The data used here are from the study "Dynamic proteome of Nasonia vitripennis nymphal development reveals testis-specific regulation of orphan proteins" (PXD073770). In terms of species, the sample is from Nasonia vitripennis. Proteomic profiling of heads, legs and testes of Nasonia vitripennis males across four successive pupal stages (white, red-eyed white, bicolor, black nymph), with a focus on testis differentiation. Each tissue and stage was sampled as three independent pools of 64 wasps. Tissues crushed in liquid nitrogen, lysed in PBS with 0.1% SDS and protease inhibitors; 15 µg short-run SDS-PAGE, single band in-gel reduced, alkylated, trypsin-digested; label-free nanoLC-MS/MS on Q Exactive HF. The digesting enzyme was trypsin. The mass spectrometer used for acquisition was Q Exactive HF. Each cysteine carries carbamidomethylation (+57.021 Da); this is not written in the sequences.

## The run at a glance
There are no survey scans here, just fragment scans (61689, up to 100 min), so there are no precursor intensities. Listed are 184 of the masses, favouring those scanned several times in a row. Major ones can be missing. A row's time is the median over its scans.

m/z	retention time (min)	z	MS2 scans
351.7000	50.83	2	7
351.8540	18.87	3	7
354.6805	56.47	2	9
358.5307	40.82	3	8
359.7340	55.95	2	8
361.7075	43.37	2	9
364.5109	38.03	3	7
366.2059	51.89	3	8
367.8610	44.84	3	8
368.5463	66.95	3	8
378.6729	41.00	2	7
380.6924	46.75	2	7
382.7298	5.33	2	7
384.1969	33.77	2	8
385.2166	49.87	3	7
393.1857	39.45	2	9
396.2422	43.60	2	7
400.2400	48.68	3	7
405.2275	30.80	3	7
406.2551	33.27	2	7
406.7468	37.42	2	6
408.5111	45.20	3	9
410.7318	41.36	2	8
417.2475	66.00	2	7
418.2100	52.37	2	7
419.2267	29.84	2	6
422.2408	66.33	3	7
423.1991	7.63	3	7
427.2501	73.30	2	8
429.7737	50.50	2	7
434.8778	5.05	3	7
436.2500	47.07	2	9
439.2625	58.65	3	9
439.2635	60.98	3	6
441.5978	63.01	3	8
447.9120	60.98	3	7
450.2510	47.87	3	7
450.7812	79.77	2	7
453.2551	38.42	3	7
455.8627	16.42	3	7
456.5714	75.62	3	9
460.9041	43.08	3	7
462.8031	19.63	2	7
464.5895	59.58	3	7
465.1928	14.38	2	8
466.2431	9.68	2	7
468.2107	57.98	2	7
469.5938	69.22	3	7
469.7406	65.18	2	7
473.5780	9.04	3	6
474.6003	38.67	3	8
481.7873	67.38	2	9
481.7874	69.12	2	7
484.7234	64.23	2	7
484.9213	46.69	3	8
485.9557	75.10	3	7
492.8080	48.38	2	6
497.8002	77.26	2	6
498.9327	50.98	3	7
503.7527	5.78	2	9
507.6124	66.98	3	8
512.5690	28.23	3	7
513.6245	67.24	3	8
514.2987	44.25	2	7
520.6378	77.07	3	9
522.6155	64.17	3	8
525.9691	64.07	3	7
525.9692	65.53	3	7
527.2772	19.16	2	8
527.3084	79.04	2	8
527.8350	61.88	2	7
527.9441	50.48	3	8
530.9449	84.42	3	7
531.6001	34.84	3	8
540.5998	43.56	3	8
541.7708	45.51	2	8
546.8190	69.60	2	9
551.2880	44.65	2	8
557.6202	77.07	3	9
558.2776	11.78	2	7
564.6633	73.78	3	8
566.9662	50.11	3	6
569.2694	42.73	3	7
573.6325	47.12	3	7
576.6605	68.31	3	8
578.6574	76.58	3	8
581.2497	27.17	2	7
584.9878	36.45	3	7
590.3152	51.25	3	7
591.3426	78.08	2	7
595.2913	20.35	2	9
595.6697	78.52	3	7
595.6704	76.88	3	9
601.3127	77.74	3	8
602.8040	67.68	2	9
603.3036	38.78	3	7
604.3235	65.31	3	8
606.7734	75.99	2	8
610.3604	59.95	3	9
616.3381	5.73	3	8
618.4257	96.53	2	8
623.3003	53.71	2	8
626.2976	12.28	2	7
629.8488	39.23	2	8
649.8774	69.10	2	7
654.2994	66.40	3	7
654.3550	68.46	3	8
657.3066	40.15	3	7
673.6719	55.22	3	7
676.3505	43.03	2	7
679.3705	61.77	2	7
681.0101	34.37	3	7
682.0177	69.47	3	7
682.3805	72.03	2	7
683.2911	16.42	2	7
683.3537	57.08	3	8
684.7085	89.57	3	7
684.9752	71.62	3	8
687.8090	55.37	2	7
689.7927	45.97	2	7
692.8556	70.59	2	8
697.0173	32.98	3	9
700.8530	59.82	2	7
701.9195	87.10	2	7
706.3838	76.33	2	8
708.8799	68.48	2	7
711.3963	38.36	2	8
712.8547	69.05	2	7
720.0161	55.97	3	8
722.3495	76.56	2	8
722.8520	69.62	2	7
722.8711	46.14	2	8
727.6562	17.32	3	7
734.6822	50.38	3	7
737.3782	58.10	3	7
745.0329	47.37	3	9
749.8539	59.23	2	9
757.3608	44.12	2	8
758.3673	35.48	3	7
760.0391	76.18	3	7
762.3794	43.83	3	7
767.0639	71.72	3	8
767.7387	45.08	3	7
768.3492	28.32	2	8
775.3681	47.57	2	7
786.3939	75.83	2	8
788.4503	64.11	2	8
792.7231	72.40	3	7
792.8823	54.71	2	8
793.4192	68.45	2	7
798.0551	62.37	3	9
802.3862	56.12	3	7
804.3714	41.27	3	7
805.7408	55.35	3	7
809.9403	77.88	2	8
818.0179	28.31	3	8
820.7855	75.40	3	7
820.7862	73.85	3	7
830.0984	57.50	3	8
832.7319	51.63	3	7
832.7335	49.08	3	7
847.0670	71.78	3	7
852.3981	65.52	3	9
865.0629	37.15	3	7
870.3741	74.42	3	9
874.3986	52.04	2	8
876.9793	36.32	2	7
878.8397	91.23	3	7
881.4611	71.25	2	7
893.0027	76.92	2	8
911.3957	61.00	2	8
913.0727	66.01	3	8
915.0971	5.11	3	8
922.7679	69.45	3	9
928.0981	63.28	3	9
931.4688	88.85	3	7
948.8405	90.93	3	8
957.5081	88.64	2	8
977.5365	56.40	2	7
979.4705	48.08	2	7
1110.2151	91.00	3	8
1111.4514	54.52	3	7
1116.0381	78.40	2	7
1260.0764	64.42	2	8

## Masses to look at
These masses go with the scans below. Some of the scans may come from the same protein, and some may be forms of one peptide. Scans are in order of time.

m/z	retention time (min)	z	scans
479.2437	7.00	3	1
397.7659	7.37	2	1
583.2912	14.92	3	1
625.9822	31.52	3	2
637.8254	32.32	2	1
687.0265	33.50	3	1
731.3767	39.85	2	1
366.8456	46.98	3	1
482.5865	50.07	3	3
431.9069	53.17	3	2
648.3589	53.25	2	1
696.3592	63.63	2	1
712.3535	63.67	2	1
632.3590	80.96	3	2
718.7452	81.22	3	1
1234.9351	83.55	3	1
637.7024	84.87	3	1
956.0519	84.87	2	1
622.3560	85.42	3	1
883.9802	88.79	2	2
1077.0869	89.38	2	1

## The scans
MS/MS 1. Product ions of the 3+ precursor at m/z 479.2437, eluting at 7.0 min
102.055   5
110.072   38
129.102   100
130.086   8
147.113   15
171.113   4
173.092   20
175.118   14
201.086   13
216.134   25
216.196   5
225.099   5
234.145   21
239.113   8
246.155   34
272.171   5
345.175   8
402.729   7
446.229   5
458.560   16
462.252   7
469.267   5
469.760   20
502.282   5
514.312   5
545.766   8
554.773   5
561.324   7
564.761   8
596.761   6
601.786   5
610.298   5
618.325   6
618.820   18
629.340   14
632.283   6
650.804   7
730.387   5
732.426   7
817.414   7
Candidates, best first:
  SKEMAASTDGGKPR at M+1 - good, 90%
  AESKTDDKVVESK - speculative, 5%
From: Uncharacterized protein (100118818, A0A7M7G3J6)
Fragment annotation for the first candidate: b_2 (216.13), b_3^2 (173.09), y_6 (629.34), y_1 (175.12), y_11^2 (545.77), b_3 (345.18), y_8 (817.41), y_7 (730.39), y_12^2 (610.30), y_5 (514.31), y_2 (272.17), y_12-17^2 (601.79), imm E (102.06)

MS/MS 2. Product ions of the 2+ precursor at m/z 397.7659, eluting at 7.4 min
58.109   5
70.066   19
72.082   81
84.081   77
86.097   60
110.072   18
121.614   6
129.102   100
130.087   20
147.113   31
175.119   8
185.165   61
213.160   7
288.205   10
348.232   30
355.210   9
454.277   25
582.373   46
Candidates, best first:
  VLKVHAK - firm, 99%
From: Peptidase S1 domain-containing protein (A0A7M7HGU3)
Fragment annotation: y_1-18 (129.10), imm V (72.08), imm K-17 (84.08), a_2 (185.17), imm L/I (86.10), y_5 (582.37), y_1 (147.11), y_6^2 (348.23), y_4 (454.28), y_1-17 (130.09), imm H (110.07), y_3 (355.21), b_2 (213.16)

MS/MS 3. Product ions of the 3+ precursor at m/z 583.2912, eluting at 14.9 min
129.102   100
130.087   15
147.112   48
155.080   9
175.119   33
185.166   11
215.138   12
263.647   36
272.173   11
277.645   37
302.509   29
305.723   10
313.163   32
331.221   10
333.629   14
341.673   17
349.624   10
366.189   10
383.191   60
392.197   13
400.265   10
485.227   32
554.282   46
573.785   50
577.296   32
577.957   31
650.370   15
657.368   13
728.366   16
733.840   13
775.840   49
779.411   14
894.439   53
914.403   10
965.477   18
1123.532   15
Candidates, best first:
  YRPHAGTADETTTTVK - firm, 99%
From: Uncharacterized protein (100118818, A0A7M7G3J6)
Fragment annotation: y_1-18 (129.10), b_7-18^2 (383.19), y_8 (894.44), y_1 (147.11), b_4 (554.28), b_4^2 (277.65), b_9^2 (485.23), b_5^2 (313.16), y_9 (965.48), b_6^2 (341.67), y_6 (650.37), y_1-17 (130.09), y_7 (779.41), b_7^2 (392.20)

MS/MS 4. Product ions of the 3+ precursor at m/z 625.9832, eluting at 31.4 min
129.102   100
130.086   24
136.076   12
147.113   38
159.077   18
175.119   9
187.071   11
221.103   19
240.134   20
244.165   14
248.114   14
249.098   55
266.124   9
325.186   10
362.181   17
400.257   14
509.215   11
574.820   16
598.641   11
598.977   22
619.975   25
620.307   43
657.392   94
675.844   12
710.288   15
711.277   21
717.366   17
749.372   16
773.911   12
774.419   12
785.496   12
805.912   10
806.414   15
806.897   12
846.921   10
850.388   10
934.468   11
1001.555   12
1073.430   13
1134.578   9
Candidates, best first:
  QHIM[+15.9949]SDFSEKPLNSVK - firm, 99%
From: Peptidase S1 domain-containing protein (A0A7M7HGU3)
Fragment annotation: y_1-18 (129.10), y_6 (657.39), b_2-17 (249.10), p-17^3 (620.31), y_1 (147.11), p-18^3 (619.98), y_1-17 (130.09), b_6-17 (711.28), y_13-64^2 (717.37), b_3-17 (362.18), y_10^2 (574.82), y_13^2 (749.37), b_6-18 (710.29), y_14^2 M+1 (806.41), b_2-18 (248.11), b_9-18 (1073.43), y_14-64^2 M+1 (774.42), y_12^2 (675.84), y_7 (785.50), y_14-64^2 (773.91), y_9 (1001.56), b_4-17 (509.22), y_14^2 (805.91), int PLN (325.19), b_2 (266.12)

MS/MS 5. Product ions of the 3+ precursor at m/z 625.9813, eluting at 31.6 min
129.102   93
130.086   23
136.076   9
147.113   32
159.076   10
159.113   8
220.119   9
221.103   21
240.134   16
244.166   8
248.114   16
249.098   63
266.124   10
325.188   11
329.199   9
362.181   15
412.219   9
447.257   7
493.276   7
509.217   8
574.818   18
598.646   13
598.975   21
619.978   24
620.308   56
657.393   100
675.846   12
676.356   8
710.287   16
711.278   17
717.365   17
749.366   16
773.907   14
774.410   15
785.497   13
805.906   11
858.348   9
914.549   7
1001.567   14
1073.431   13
Same precursor as scan 4 and at about the same time. Shared peaks include scan 4's b_2, y_1, y_6, y_9, y_10^2, y_12^2, y_13^2 and y_14^2.
Candidates, best first:
  QHIM[+15.9949]SDFSEKPLNSVK - firm, 99%
From: Peptidase S1 domain-containing protein (A0A7M7HGU3)
Fragment annotation: y_6 (657.39), y_1-18 (129.10), b_2-17 (249.10), p-17^3 (620.31), y_1 (147.11), p-18^3 (619.98), y_1-17 (130.09), y_10^2 (574.82), y_13-64^2 (717.37), b_6-17 (711.28), b_2-18 (248.11), y_13^2 (749.37), b_6-18 (710.29), b_3-17 (362.18), y_14-64^2 M+1 (774.41), y_9 (1001.57), y_14-64^2 (773.91), b_9-18 (1073.43), y_12^2 (675.85), y_14^2 (805.91), int PLN (325.19), b_2 (266.12), b_7-17 (858.35), int PLNS (412.22), y_6^2 (329.20), b_4-17 (509.22), y_4 (447.26)

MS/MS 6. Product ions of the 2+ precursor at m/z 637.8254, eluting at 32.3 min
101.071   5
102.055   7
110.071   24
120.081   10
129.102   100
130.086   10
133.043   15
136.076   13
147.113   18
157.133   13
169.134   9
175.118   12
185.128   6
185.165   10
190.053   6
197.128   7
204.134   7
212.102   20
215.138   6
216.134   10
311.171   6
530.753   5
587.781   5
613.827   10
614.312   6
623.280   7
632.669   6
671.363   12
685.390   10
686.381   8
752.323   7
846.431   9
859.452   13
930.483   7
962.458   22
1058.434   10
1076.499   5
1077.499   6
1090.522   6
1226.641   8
Candidates, best first:
  ALCASSPELAQK - good, 90%
From: Inositol-1-monophosphatase (100114763, A0A7M7GAG4)
Fragment annotation: y_1-18 (129.10), y_1 (147.11), imm C(cam) (133.04), a_2 (157.13), y_8 (859.45), y_6 (685.39), y_1-17 (130.09), y_9 (930.48), imm E (102.06), b_2 (185.13), y_10 (1090.52), imm Q (101.07)

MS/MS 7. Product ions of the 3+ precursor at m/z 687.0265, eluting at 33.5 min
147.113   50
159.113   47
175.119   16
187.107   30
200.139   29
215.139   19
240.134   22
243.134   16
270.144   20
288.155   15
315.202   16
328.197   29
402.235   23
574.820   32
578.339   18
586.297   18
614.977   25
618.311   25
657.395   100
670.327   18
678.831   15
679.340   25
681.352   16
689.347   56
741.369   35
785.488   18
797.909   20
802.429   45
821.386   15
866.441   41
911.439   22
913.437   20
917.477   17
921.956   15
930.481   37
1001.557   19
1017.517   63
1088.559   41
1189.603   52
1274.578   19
Against scan 4, the neutral mass is about 183.13 Da heavier. The peaks in common include scan 4's y_1, y_6, y_7, y_9 and y_10^2.
Candidates, best first:
  AKQHIMSDFSEKPLNSVK - firm, 99%
From: Peptidase S1 domain-containing protein (A0A7M7HGU3)
Fragment annotation: y_6 (657.40), y_1 (147.11), int SV-28 (159.11), y_15^2 (866.44), y_16^2 (930.48), y_13^2 (741.37), y_10^2 (574.82), int SV (187.11), b_2 (200.14), b_3 (328.20), b_8 (911.44), y_14^2 (797.91), b_11 (1274.58), y_9 (1001.56), y_7 (785.49), b_5 (578.34), p-17^3 (681.35), y_3-18 (315.20), y_16-17^2 (921.96)

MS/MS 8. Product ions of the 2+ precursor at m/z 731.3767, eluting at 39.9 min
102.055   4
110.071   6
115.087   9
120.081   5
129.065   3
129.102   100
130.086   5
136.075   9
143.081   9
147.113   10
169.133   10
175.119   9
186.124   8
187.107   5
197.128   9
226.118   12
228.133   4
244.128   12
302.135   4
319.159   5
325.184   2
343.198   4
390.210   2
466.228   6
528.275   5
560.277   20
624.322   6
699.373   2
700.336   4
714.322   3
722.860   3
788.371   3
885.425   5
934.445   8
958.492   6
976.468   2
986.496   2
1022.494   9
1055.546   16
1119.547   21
Candidates, best first:
  VDKPPM[+15.9949]ALQFGKD - good, 90%
From: Peptidase S1 domain-containing protein (A0A7M7HGU3)
Fragment annotation: y_10 (1119.55), y_10^2 (560.28), y_10-64 (1055.55), y_2-18 (244.13), y_9 (1022.49), y_11^2 (624.32), y_9-64 (958.49), y_4 (466.23), y_10-64^2 (528.28), imm F (120.08), y_3 (319.16), a_2 (187.11), y_3-17 (302.14), b_3 (343.20), p-17^2 (722.86), b_3-18 (325.18), p-64^2 (699.37)

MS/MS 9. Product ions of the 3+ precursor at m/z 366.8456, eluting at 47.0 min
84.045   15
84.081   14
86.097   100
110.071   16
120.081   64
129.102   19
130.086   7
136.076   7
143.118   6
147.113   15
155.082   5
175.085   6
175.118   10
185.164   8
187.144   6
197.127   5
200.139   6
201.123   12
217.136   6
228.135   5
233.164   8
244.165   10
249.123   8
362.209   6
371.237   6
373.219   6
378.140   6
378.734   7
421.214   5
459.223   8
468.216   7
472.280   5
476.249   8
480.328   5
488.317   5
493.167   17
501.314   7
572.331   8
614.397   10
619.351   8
Candidates, best first: none found

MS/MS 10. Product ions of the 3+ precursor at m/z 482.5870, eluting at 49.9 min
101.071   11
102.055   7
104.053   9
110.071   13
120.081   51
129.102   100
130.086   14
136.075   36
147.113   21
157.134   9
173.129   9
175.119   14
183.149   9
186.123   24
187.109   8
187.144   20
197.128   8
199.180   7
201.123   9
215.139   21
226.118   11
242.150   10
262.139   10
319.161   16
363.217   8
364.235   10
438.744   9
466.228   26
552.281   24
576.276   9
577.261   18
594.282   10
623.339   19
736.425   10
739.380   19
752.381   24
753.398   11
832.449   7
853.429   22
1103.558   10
Against scan 8, this peptide measures about 16.00 Da lighter. The peaks in common include that scan's y_3 and y_4. Shifted by that mass, divided by the ion's charge: that scan's y_10 to 1103.56, y_10^2 to 552.28.
Candidates, best first:
  VDKPPMALQFGKD - firm, 99%
From: Peptidase S1 domain-containing protein (A0A7M7HGU3)
Fragment annotation: imm F (120.08), y_4 (466.23), y_10^2 (552.28), b_7 (739.38), y_5-17 (577.26), y_3 (319.16), imm Q (101.07), y_2 (262.14), y_10 (1103.56), y_5 (594.28), imm M (104.05), y_5-18 (576.28), a_2 (187.11)

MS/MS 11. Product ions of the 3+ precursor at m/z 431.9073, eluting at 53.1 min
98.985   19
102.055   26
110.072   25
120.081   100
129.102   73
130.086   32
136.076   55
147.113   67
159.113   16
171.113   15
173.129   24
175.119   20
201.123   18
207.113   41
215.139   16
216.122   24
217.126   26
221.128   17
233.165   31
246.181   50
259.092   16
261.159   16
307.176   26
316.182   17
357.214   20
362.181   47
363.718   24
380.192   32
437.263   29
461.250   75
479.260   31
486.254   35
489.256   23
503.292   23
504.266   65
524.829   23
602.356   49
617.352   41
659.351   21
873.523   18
Candidates, best first:
  ELHVPTLEEVK - firm, 99%
From: Peptidase S1 domain-containing protein (A0A7M7HGU3)
Fragment annotation: b_4-18 (461.25), y_1-18 (129.10), y_1 (147.11), y_4 (504.27), y_2 (246.18), b_3-18 (362.18), y_5 (617.35), y_4-18 (486.25), y_1-17 (130.09), b_3 (380.19), b_4 (479.26), a_1 (102.06), imm H (110.07), b_6-18 (659.35), y_3-18 (357.21), int EE (259.09), a_2 (215.14)

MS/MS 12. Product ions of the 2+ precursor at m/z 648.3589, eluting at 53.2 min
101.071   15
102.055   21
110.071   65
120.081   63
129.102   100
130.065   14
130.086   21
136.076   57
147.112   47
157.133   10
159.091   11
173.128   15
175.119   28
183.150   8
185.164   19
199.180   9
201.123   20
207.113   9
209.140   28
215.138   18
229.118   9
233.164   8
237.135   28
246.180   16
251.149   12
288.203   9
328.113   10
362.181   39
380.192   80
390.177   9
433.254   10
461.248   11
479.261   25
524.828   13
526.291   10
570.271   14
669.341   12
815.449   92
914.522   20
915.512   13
Candidates, best first:
  ELHVPTLEEVK at M+2 - firm, 99%
From: Peptidase S1 domain-containing protein (A0A7M7HGU3)
Fragment annotation: y_1-18 (129.10), y_7 (815.45), b_3 (380.19), imm H (110.07), y_1 (147.11), b_3-18 (362.18), int HV (237.14), int HV-28 (209.14), b_4 (479.26), a_1 (102.06), y_1-17 (130.09), int EV-28 (201.12), y_8 (914.52), a_2 (215.14), y_2 (246.18), int LH (251.15), int PTLEEV (669.34), b_4-18 (461.25), y_9^2 (526.29), int EV (229.12)

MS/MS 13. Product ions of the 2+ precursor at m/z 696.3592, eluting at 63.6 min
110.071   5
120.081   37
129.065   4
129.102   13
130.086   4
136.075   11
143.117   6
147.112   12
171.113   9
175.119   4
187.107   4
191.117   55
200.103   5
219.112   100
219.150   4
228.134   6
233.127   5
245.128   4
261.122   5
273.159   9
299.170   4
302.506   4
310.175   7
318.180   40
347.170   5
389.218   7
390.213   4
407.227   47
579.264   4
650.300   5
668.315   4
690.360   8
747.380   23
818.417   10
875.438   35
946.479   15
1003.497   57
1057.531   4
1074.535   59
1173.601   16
Candidates, best first:
  AFVAGAGAGPWPYK - firm, 99%
From: Peptidase S1 domain-containing protein (A0A7M7HGU3)
Fragment annotation: b_2 (219.11), y_11 (1074.54), y_10 (1003.50), a_2 (191.12), y_3 (407.23), b_3 (318.18), imm F (120.08), y_8 (875.44), y_6 (747.38), y_12 (1173.60), y_9 (946.48), y_1-18 (129.10), y_1 (147.11), imm Y (136.08), y_7 (818.42), int VA (171.11), y_5 (690.36), y_2 (310.18), b_4 (389.22), int VA-28 (143.12), int VAG (228.13), int PY (261.12), int PY-28 (233.13), int AGA (200.10), int VAGA (299.17), int AG (129.07), y_1-17 (130.09)

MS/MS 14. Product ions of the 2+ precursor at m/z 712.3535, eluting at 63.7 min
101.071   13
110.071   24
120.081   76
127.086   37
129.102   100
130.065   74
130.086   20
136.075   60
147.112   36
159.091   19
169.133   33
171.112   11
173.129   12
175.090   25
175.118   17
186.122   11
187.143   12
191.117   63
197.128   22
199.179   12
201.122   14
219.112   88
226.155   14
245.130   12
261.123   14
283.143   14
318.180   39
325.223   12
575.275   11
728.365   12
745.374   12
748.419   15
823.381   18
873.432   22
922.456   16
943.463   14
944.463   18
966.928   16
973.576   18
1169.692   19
Candidates, best first: none found

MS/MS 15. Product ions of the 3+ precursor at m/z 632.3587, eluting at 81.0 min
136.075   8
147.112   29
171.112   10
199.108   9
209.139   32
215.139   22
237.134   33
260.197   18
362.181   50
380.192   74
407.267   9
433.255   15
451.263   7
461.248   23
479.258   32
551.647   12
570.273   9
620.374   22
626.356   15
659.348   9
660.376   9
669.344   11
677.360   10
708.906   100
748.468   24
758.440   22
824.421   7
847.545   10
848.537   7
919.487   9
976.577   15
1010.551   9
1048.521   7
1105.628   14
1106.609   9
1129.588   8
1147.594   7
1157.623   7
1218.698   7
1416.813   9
Against scan 11, the neutral mass is about 601.35 Da heavier. Recurring here: scan 11's b_3, b_4 and y_1. Shifted by that mass: scan 11's y_2 to 847.55 (y_7 here), y_4 to 1105.63 (y_9 here), y_5 to 1218.70 (y_10 here).
Candidates, best first:
  ELHVPTLEEVKNVFLK - firm, 99%
From: Peptidase S1 domain-containing protein (A0A7M7HGU3)
Fragment annotation: y_12^2 (708.91), b_3 (380.19), b_3-18 (362.18), int HV (237.13), int HV-28 (209.14), b_4 (479.26), y_1 (147.11), y_6 (748.47), b_4-18 (461.25), a_2 (215.14), y_5 (620.37), y_13^2 (758.44), y_2 (260.20), p-18^3 (626.36), y_8 (976.58), y_9 (1105.63), y_14^3 (551.65), int PTLEEV (669.34), y_7 (847.55), int PT-28 (171.11), b_6 (677.36), y_12 (1416.81), b_6-18 (659.35), y_3 (407.27), int PTLEE (570.27), y_11^2 (660.38), b_8 (919.49), int PT (199.11), b_10-18 (1129.59), b_9 (1048.52), a_4 (451.26), y_10 (1218.70), b_10 (1147.59)

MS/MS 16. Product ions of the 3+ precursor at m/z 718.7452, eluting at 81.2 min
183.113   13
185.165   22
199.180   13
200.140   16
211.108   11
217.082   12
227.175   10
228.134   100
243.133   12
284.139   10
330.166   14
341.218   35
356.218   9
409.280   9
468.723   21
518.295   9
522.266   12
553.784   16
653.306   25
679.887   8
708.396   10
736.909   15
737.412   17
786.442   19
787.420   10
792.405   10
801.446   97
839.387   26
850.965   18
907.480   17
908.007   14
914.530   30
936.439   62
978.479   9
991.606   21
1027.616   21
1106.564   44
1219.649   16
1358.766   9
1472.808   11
Candidates, best first:
  LNIIEVGGPSFLLPSVQKDK - firm, 99%
From: Peptidase S1 domain-containing protein (A0A7M7HGU3)
Fragment annotation: b_2 (228.13), y_7 (801.45), b_3 (341.22), y_8 (914.53), y_9 (1027.62), y_15^2 (786.44), y_16^2 (850.97), y_14^2 M+1 (737.41), a_2 (200.14), y_14^2 (736.91), int II-28 (199.18), int IE (243.13), b_2-17 (211.11), y_14 (1472.81), y_13^2 (708.40), int II (227.18), y_12 (1358.77), int IIE (356.22), y_4 (518.30), y_12^2 (679.89)
Likely co-fragmented peptide: AKDFRPLYDIPWMFEAR, 3+, precursor 719.03. Ions: y_4 (522.27), y_5 (653.31), y_6 (839.39), y_7 (936.44), b_9 (1106.56), b_10 (1219.65)

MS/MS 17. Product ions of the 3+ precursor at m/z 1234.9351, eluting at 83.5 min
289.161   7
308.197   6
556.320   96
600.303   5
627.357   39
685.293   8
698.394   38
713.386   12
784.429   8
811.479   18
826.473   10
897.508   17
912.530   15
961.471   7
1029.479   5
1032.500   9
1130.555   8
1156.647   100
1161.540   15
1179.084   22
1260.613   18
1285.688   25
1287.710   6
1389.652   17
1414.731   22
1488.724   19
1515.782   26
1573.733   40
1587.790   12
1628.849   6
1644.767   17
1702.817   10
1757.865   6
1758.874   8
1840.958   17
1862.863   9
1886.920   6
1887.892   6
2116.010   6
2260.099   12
Candidates, best first:
  ALKENFEEAEVEVVDCPDLTEEPFTLAAPGLGGR - firm, 99%
From: Peptidase S1 domain-containing protein (A0A7M7HGU3)
Fragment annotation: y_12 (1156.65), y_6 (556.32), y_7 (627.36), y_8 (698.39), y_15 (1515.78), y_13 (1285.69), y_14 (1414.73), b_13 (1488.72), y_9 (811.48), b_11 (1260.61), b_12 (1389.65), y_18 (1840.96), y_10 (912.53), b_10 (1161.54), b_14 (1587.79), b_15 (1702.82), b_16 (1862.86), b_9 (1032.50), y_3 (289.16), b_8 (961.47), y_16 (1628.85), y_20 (2116.01)
Likely co-fragmented peptide: LPPLYEIAPHYFYNSELFEK, 2+, precursor 1235.62. Ions: b_3 (308.20), b_6 (713.39), b_7 (826.47), b_8 (897.51), y_12 (1573.73), y_13 (1644.77), y_18 (2260.10)

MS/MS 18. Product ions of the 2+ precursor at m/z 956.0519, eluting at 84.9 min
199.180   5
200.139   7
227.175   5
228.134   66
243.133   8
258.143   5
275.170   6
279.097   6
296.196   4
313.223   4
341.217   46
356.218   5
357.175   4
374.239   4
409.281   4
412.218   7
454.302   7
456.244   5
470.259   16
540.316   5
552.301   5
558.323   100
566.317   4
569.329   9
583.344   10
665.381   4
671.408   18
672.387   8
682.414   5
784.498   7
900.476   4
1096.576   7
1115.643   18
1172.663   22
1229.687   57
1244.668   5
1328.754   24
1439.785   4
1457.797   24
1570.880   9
Relative to scan 16, the neutral mass is about 243.12 Da lighter. The peaks in common include scan 16's b_2 and b_3. Moved by the same mass: that scan's y_4 to 275.17 (y_2 here), y_7 to 558.32 (y_5 here), y_8 to 671.41 (y_6 here), y_9 to 784.50 (y_7 here), y_12 to 1115.64 (y_10 here).
Candidates, best first:
  LNIIEVGGPSFLLPSVQK - firm, 99%
From: Peptidase S1 domain-containing protein (A0A7M7HGU3)
Fragment annotation: y_5 (558.32), b_2 (228.13), y_12 (1229.69), b_3 (341.22), y_13 (1328.75), y_14 (1457.80), y_11 (1172.66), y_10 (1115.64), y_6 (671.41), int NIIE (470.26), b_5 (583.34), y_15 (1570.88), int IE (243.13), y_7 (784.50), b_4 (454.30), a_2 (200.14), int PSVQ (412.22), y_2 (275.17), int IIE (356.22), y_2-17 (258.14), b_6 (682.41), y_5-18 (540.32), int II (227.18), int II-28 (199.18), y_3 (374.24), y_14-18 (1439.79), b_6-17 (665.38), b_5-17 (566.32), a_3 (313.22)

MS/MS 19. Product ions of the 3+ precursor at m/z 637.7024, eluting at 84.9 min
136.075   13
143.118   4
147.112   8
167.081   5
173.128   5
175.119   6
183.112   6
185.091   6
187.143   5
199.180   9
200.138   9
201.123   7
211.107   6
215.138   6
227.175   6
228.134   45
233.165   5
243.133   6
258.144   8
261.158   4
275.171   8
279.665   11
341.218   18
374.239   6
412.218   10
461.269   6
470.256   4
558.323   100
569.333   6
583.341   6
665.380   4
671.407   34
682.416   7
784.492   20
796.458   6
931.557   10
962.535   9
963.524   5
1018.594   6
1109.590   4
Same neutral mass as scan 18, in a different charge state and at about the same time. Shared peaks include that scan's b_3, b_5, b_6, y_2, y_3, y_5, y_6 and y_7.
Candidates, best first:
  LNIIEVGGPSFLLPSVQK - firm, 99%
From: Peptidase S1 domain-containing protein (A0A7M7HGU3)
Fragment annotation: y_5 (558.32), b_2 (228.13), y_6 (671.41), y_7 (784.49), b_3 (341.22), y_5^2 (279.67), int PSVQ (412.22), y_8 (931.56), int II-28 (199.18), a_2 (200.14), b_10-18 (962.54), y_2 (275.17), y_2-17 (258.14), y_1 (147.11), b_6 (682.42), b_2-17 (211.11), y_4 (461.27), b_8 (796.46), b_5 (583.34), int PS (185.09), y_9 (1018.59), y_3 (374.24), int IE (243.13), int II (227.18), int IE-28 (215.14), int PS-18 (167.08), int FL-28 (233.17), int FL (261.16), b_11-18 (1109.59), b_6-17 (665.38)

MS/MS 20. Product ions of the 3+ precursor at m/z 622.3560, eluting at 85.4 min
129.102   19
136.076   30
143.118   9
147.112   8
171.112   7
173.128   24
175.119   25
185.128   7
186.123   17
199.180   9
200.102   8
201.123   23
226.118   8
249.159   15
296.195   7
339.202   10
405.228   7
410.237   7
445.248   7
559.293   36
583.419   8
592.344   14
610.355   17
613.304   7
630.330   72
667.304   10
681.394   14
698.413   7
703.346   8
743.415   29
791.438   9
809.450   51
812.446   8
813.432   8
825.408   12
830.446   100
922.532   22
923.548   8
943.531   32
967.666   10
Candidates, best first:
  APQLTVAQILSLANQAAR - firm, 99%
From: Uncharacterized protein (100118818, A0A7M7G3J6)
Fragment annotation: y_8 (830.45), y_6 (630.33), b_8 (809.45), y_5 (559.29), y_9 (943.53), y_7 (743.42), y_1 (175.12), int TV-28 (173.13), int TV (201.12), b_9 (922.53), b_6 (610.36), b_7 (681.39), b_6-18 (592.34), int PQL (339.20), b_8-18 (791.44), int VA-28 (143.12), int AQ (200.10), int PQ (226.12), int VA (171.11), b_4 (410.24), y_4 (445.25), int LA (185.13), y_6-17 (613.30)

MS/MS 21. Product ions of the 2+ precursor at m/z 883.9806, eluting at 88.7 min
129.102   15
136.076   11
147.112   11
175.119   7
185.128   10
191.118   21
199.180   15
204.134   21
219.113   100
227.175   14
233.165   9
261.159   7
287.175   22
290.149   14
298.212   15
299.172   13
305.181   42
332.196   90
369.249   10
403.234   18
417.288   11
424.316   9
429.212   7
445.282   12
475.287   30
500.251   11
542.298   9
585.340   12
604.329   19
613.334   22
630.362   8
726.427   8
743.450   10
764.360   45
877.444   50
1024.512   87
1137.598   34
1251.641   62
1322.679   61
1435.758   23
Candidates, best first:
  FALLANLFLCEGITGK - firm, 99%
From: Peptidase S1 domain-containing protein (A0A7M7HGU3)
Fragment annotation: b_2 (219.11), b_3 (332.20), y_9 (1024.51), y_11 (1251.64), y_12 (1322.68), y_8 (877.44), y_7 (764.36), y_3 (305.18), y_10 (1137.60), y_5 (475.29), y_13 (1435.76), y_3-18 (287.18), b_6-17 (613.33), y_2 (204.13), a_2 (191.12), y_6 (604.33), int ALL (298.21), y_1-18 (129.10), int LL-28 (199.18), int LL (227.18), int LAN (299.17), b_4 (445.28), y_1 (147.11), a_4 (417.29), b_7 (743.45), int AL (185.13), int ALLA (369.25), int LF-28 (233.17), b_6 (630.36), int LF (261.16)

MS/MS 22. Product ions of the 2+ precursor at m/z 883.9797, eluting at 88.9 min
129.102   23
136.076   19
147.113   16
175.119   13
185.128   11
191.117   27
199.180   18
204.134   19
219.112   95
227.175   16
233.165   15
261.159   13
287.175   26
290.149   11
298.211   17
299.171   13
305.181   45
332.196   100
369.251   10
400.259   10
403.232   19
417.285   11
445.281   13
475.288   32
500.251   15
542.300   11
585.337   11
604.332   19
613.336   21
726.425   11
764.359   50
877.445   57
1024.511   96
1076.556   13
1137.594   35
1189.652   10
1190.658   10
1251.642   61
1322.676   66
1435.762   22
Same precursor as scan 21 and at about the same time. Shared peaks include that scan's y_6, y_7, y_8, y_9, y_10, y_11, y_12 and y_13.
Candidates, best first:
  FALLANLFLCEGITGK - firm, 99%
From: Peptidase S1 domain-containing protein (A0A7M7HGU3)
Fragment annotation: b_3 (332.20), y_9 (1024.51), b_2 (219.11), y_12 (1322.68), y_11 (1251.64), y_8 (877.45), y_7 (764.36), y_3 (305.18), y_10 (1137.59), y_5 (475.29), a_2 (191.12), y_3-18 (287.18), y_1-18 (129.10), y_13 (1435.76), b_6-17 (613.34), y_6 (604.33), y_2 (204.13), int LL-28 (199.18), int ALL (298.21), y_1 (147.11), int LL (227.18), int LF-28 (233.17), int LAN (299.17), b_4 (445.28), int LF (261.16), a_4 (417.29), int AL (185.13), y_4-18 (400.26), int ALLA (369.25)

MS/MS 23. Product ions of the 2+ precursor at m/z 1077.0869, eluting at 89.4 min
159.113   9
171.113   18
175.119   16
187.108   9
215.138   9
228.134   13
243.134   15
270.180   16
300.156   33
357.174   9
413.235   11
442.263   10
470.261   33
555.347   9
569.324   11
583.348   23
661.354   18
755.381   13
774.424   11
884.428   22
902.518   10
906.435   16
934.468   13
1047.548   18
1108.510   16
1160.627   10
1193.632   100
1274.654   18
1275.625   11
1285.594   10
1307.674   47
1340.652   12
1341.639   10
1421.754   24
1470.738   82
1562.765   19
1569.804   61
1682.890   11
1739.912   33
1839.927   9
Candidates, best first:
  VAEIGIVYNPVIEQFFSAR at M+1 - good, 90%
From: Inositol-1-monophosphatase (100114763, A0A7M7GAG4)
Fragment annotation: y_10 (1193.63), y_12 (1470.74), y_13 (1569.80), y_11 (1307.67), y_15 (1739.91), b_5 (470.26), b_3 (300.16), b_6 (583.35), y_7 (884.43), b_2 (171.11), y_1 (175.12), int GIV (270.18), int EI (243.13), y_6 (755.38), b_4 (413.24), y_14 (1682.89), a_5 (442.26), int EI-28 (215.14), a_6 (555.35)

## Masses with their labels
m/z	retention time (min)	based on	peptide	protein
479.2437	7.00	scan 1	SKEMAASTDGGKPR at M+1	Uncharacterized protein (A0A7M7G3J6)
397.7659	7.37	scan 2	VLKVHAK	Peptidase S1 domain-containing protein (A0A7M7HGU3)
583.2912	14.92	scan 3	YRPHAGTADETTTTVK	Uncharacterized protein (A0A7M7G3J6)
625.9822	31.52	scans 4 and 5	QHIM[+15.9949]SDFSEKPLNSVK	Peptidase S1 domain-containing protein (A0A7M7HGU3)
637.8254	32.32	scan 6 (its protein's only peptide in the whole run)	ALCASSPELAQK	Inositol-1-monophosphatase (A0A7M7GAG4) (rests on one peptide)
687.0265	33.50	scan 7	AKQHIMSDFSEKPLNSVK	Peptidase S1 domain-containing protein (A0A7M7HGU3)
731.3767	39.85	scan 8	VDKPPM[+15.9949]ALQFGKD	Peptidase S1 domain-containing protein (A0A7M7HGU3)
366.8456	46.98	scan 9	no label	-
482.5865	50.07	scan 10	VDKPPMALQFGKD	Peptidase S1 domain-containing protein (A0A7M7HGU3)
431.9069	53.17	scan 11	ELHVPTLEEVK	Peptidase S1 domain-containing protein (A0A7M7HGU3)
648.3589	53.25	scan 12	ELHVPTLEEVK at M+2	Peptidase S1 domain-containing protein (A0A7M7HGU3)
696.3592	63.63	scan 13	AFVAGAGAGPWPYK	Peptidase S1 domain-containing protein (A0A7M7HGU3)
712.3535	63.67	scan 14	no label	-
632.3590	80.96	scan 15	ELHVPTLEEVKNVFLK	Peptidase S1 domain-containing protein (A0A7M7HGU3)
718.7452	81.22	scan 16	LNIIEVGGPSFLLPSVQKDK	Peptidase S1 domain-containing protein (A0A7M7HGU3)
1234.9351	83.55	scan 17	ALKENFEEAEVEVVDCPDLTEEPFTLAAPGLGGR	Peptidase S1 domain-containing protein (A0A7M7HGU3)
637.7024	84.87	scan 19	LNIIEVGGPSFLLPSVQK	Peptidase S1 domain-containing protein (A0A7M7HGU3)
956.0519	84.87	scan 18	LNIIEVGGPSFLLPSVQK	Peptidase S1 domain-containing protein (A0A7M7HGU3)
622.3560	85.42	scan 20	APQLTVAQILSLANQAAR	Uncharacterized protein (A0A7M7G3J6)
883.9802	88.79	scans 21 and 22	FALLANLFLCEGITGK	Peptidase S1 domain-containing protein (A0A7M7HGU3)
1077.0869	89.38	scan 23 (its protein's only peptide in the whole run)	VAEIGIVYNPVIEQFFSAR at M+1	Inositol-1-monophosphatase (A0A7M7GAG4) (rests on one peptide)

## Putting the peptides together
- Scans 1, 3 and 20: 3 peptides of Uncharacterized protein (100118818, A0A7M7G3J6). These scans cover residues 846-861 and 931-962 of its 1117 residues.
- Scans 2, 4, 5, 7, 8, 10, 11, 12, 13, 15, 16, 17, 18, 19, 21 and 22: 11 peptides of Peptidase S1 domain-containing protein (A0A7M7HGU3). These scans cover residues 436-505, 522-535, 580-602, 640-657 and 728-740 of its 740 residues.
- Scans 6 and 23: 2 peptides of Inositol-1-monophosphatase (100114763, A0A7M7GAG4). These scans cover residues 115-133 and 248-259 of its 272 residues.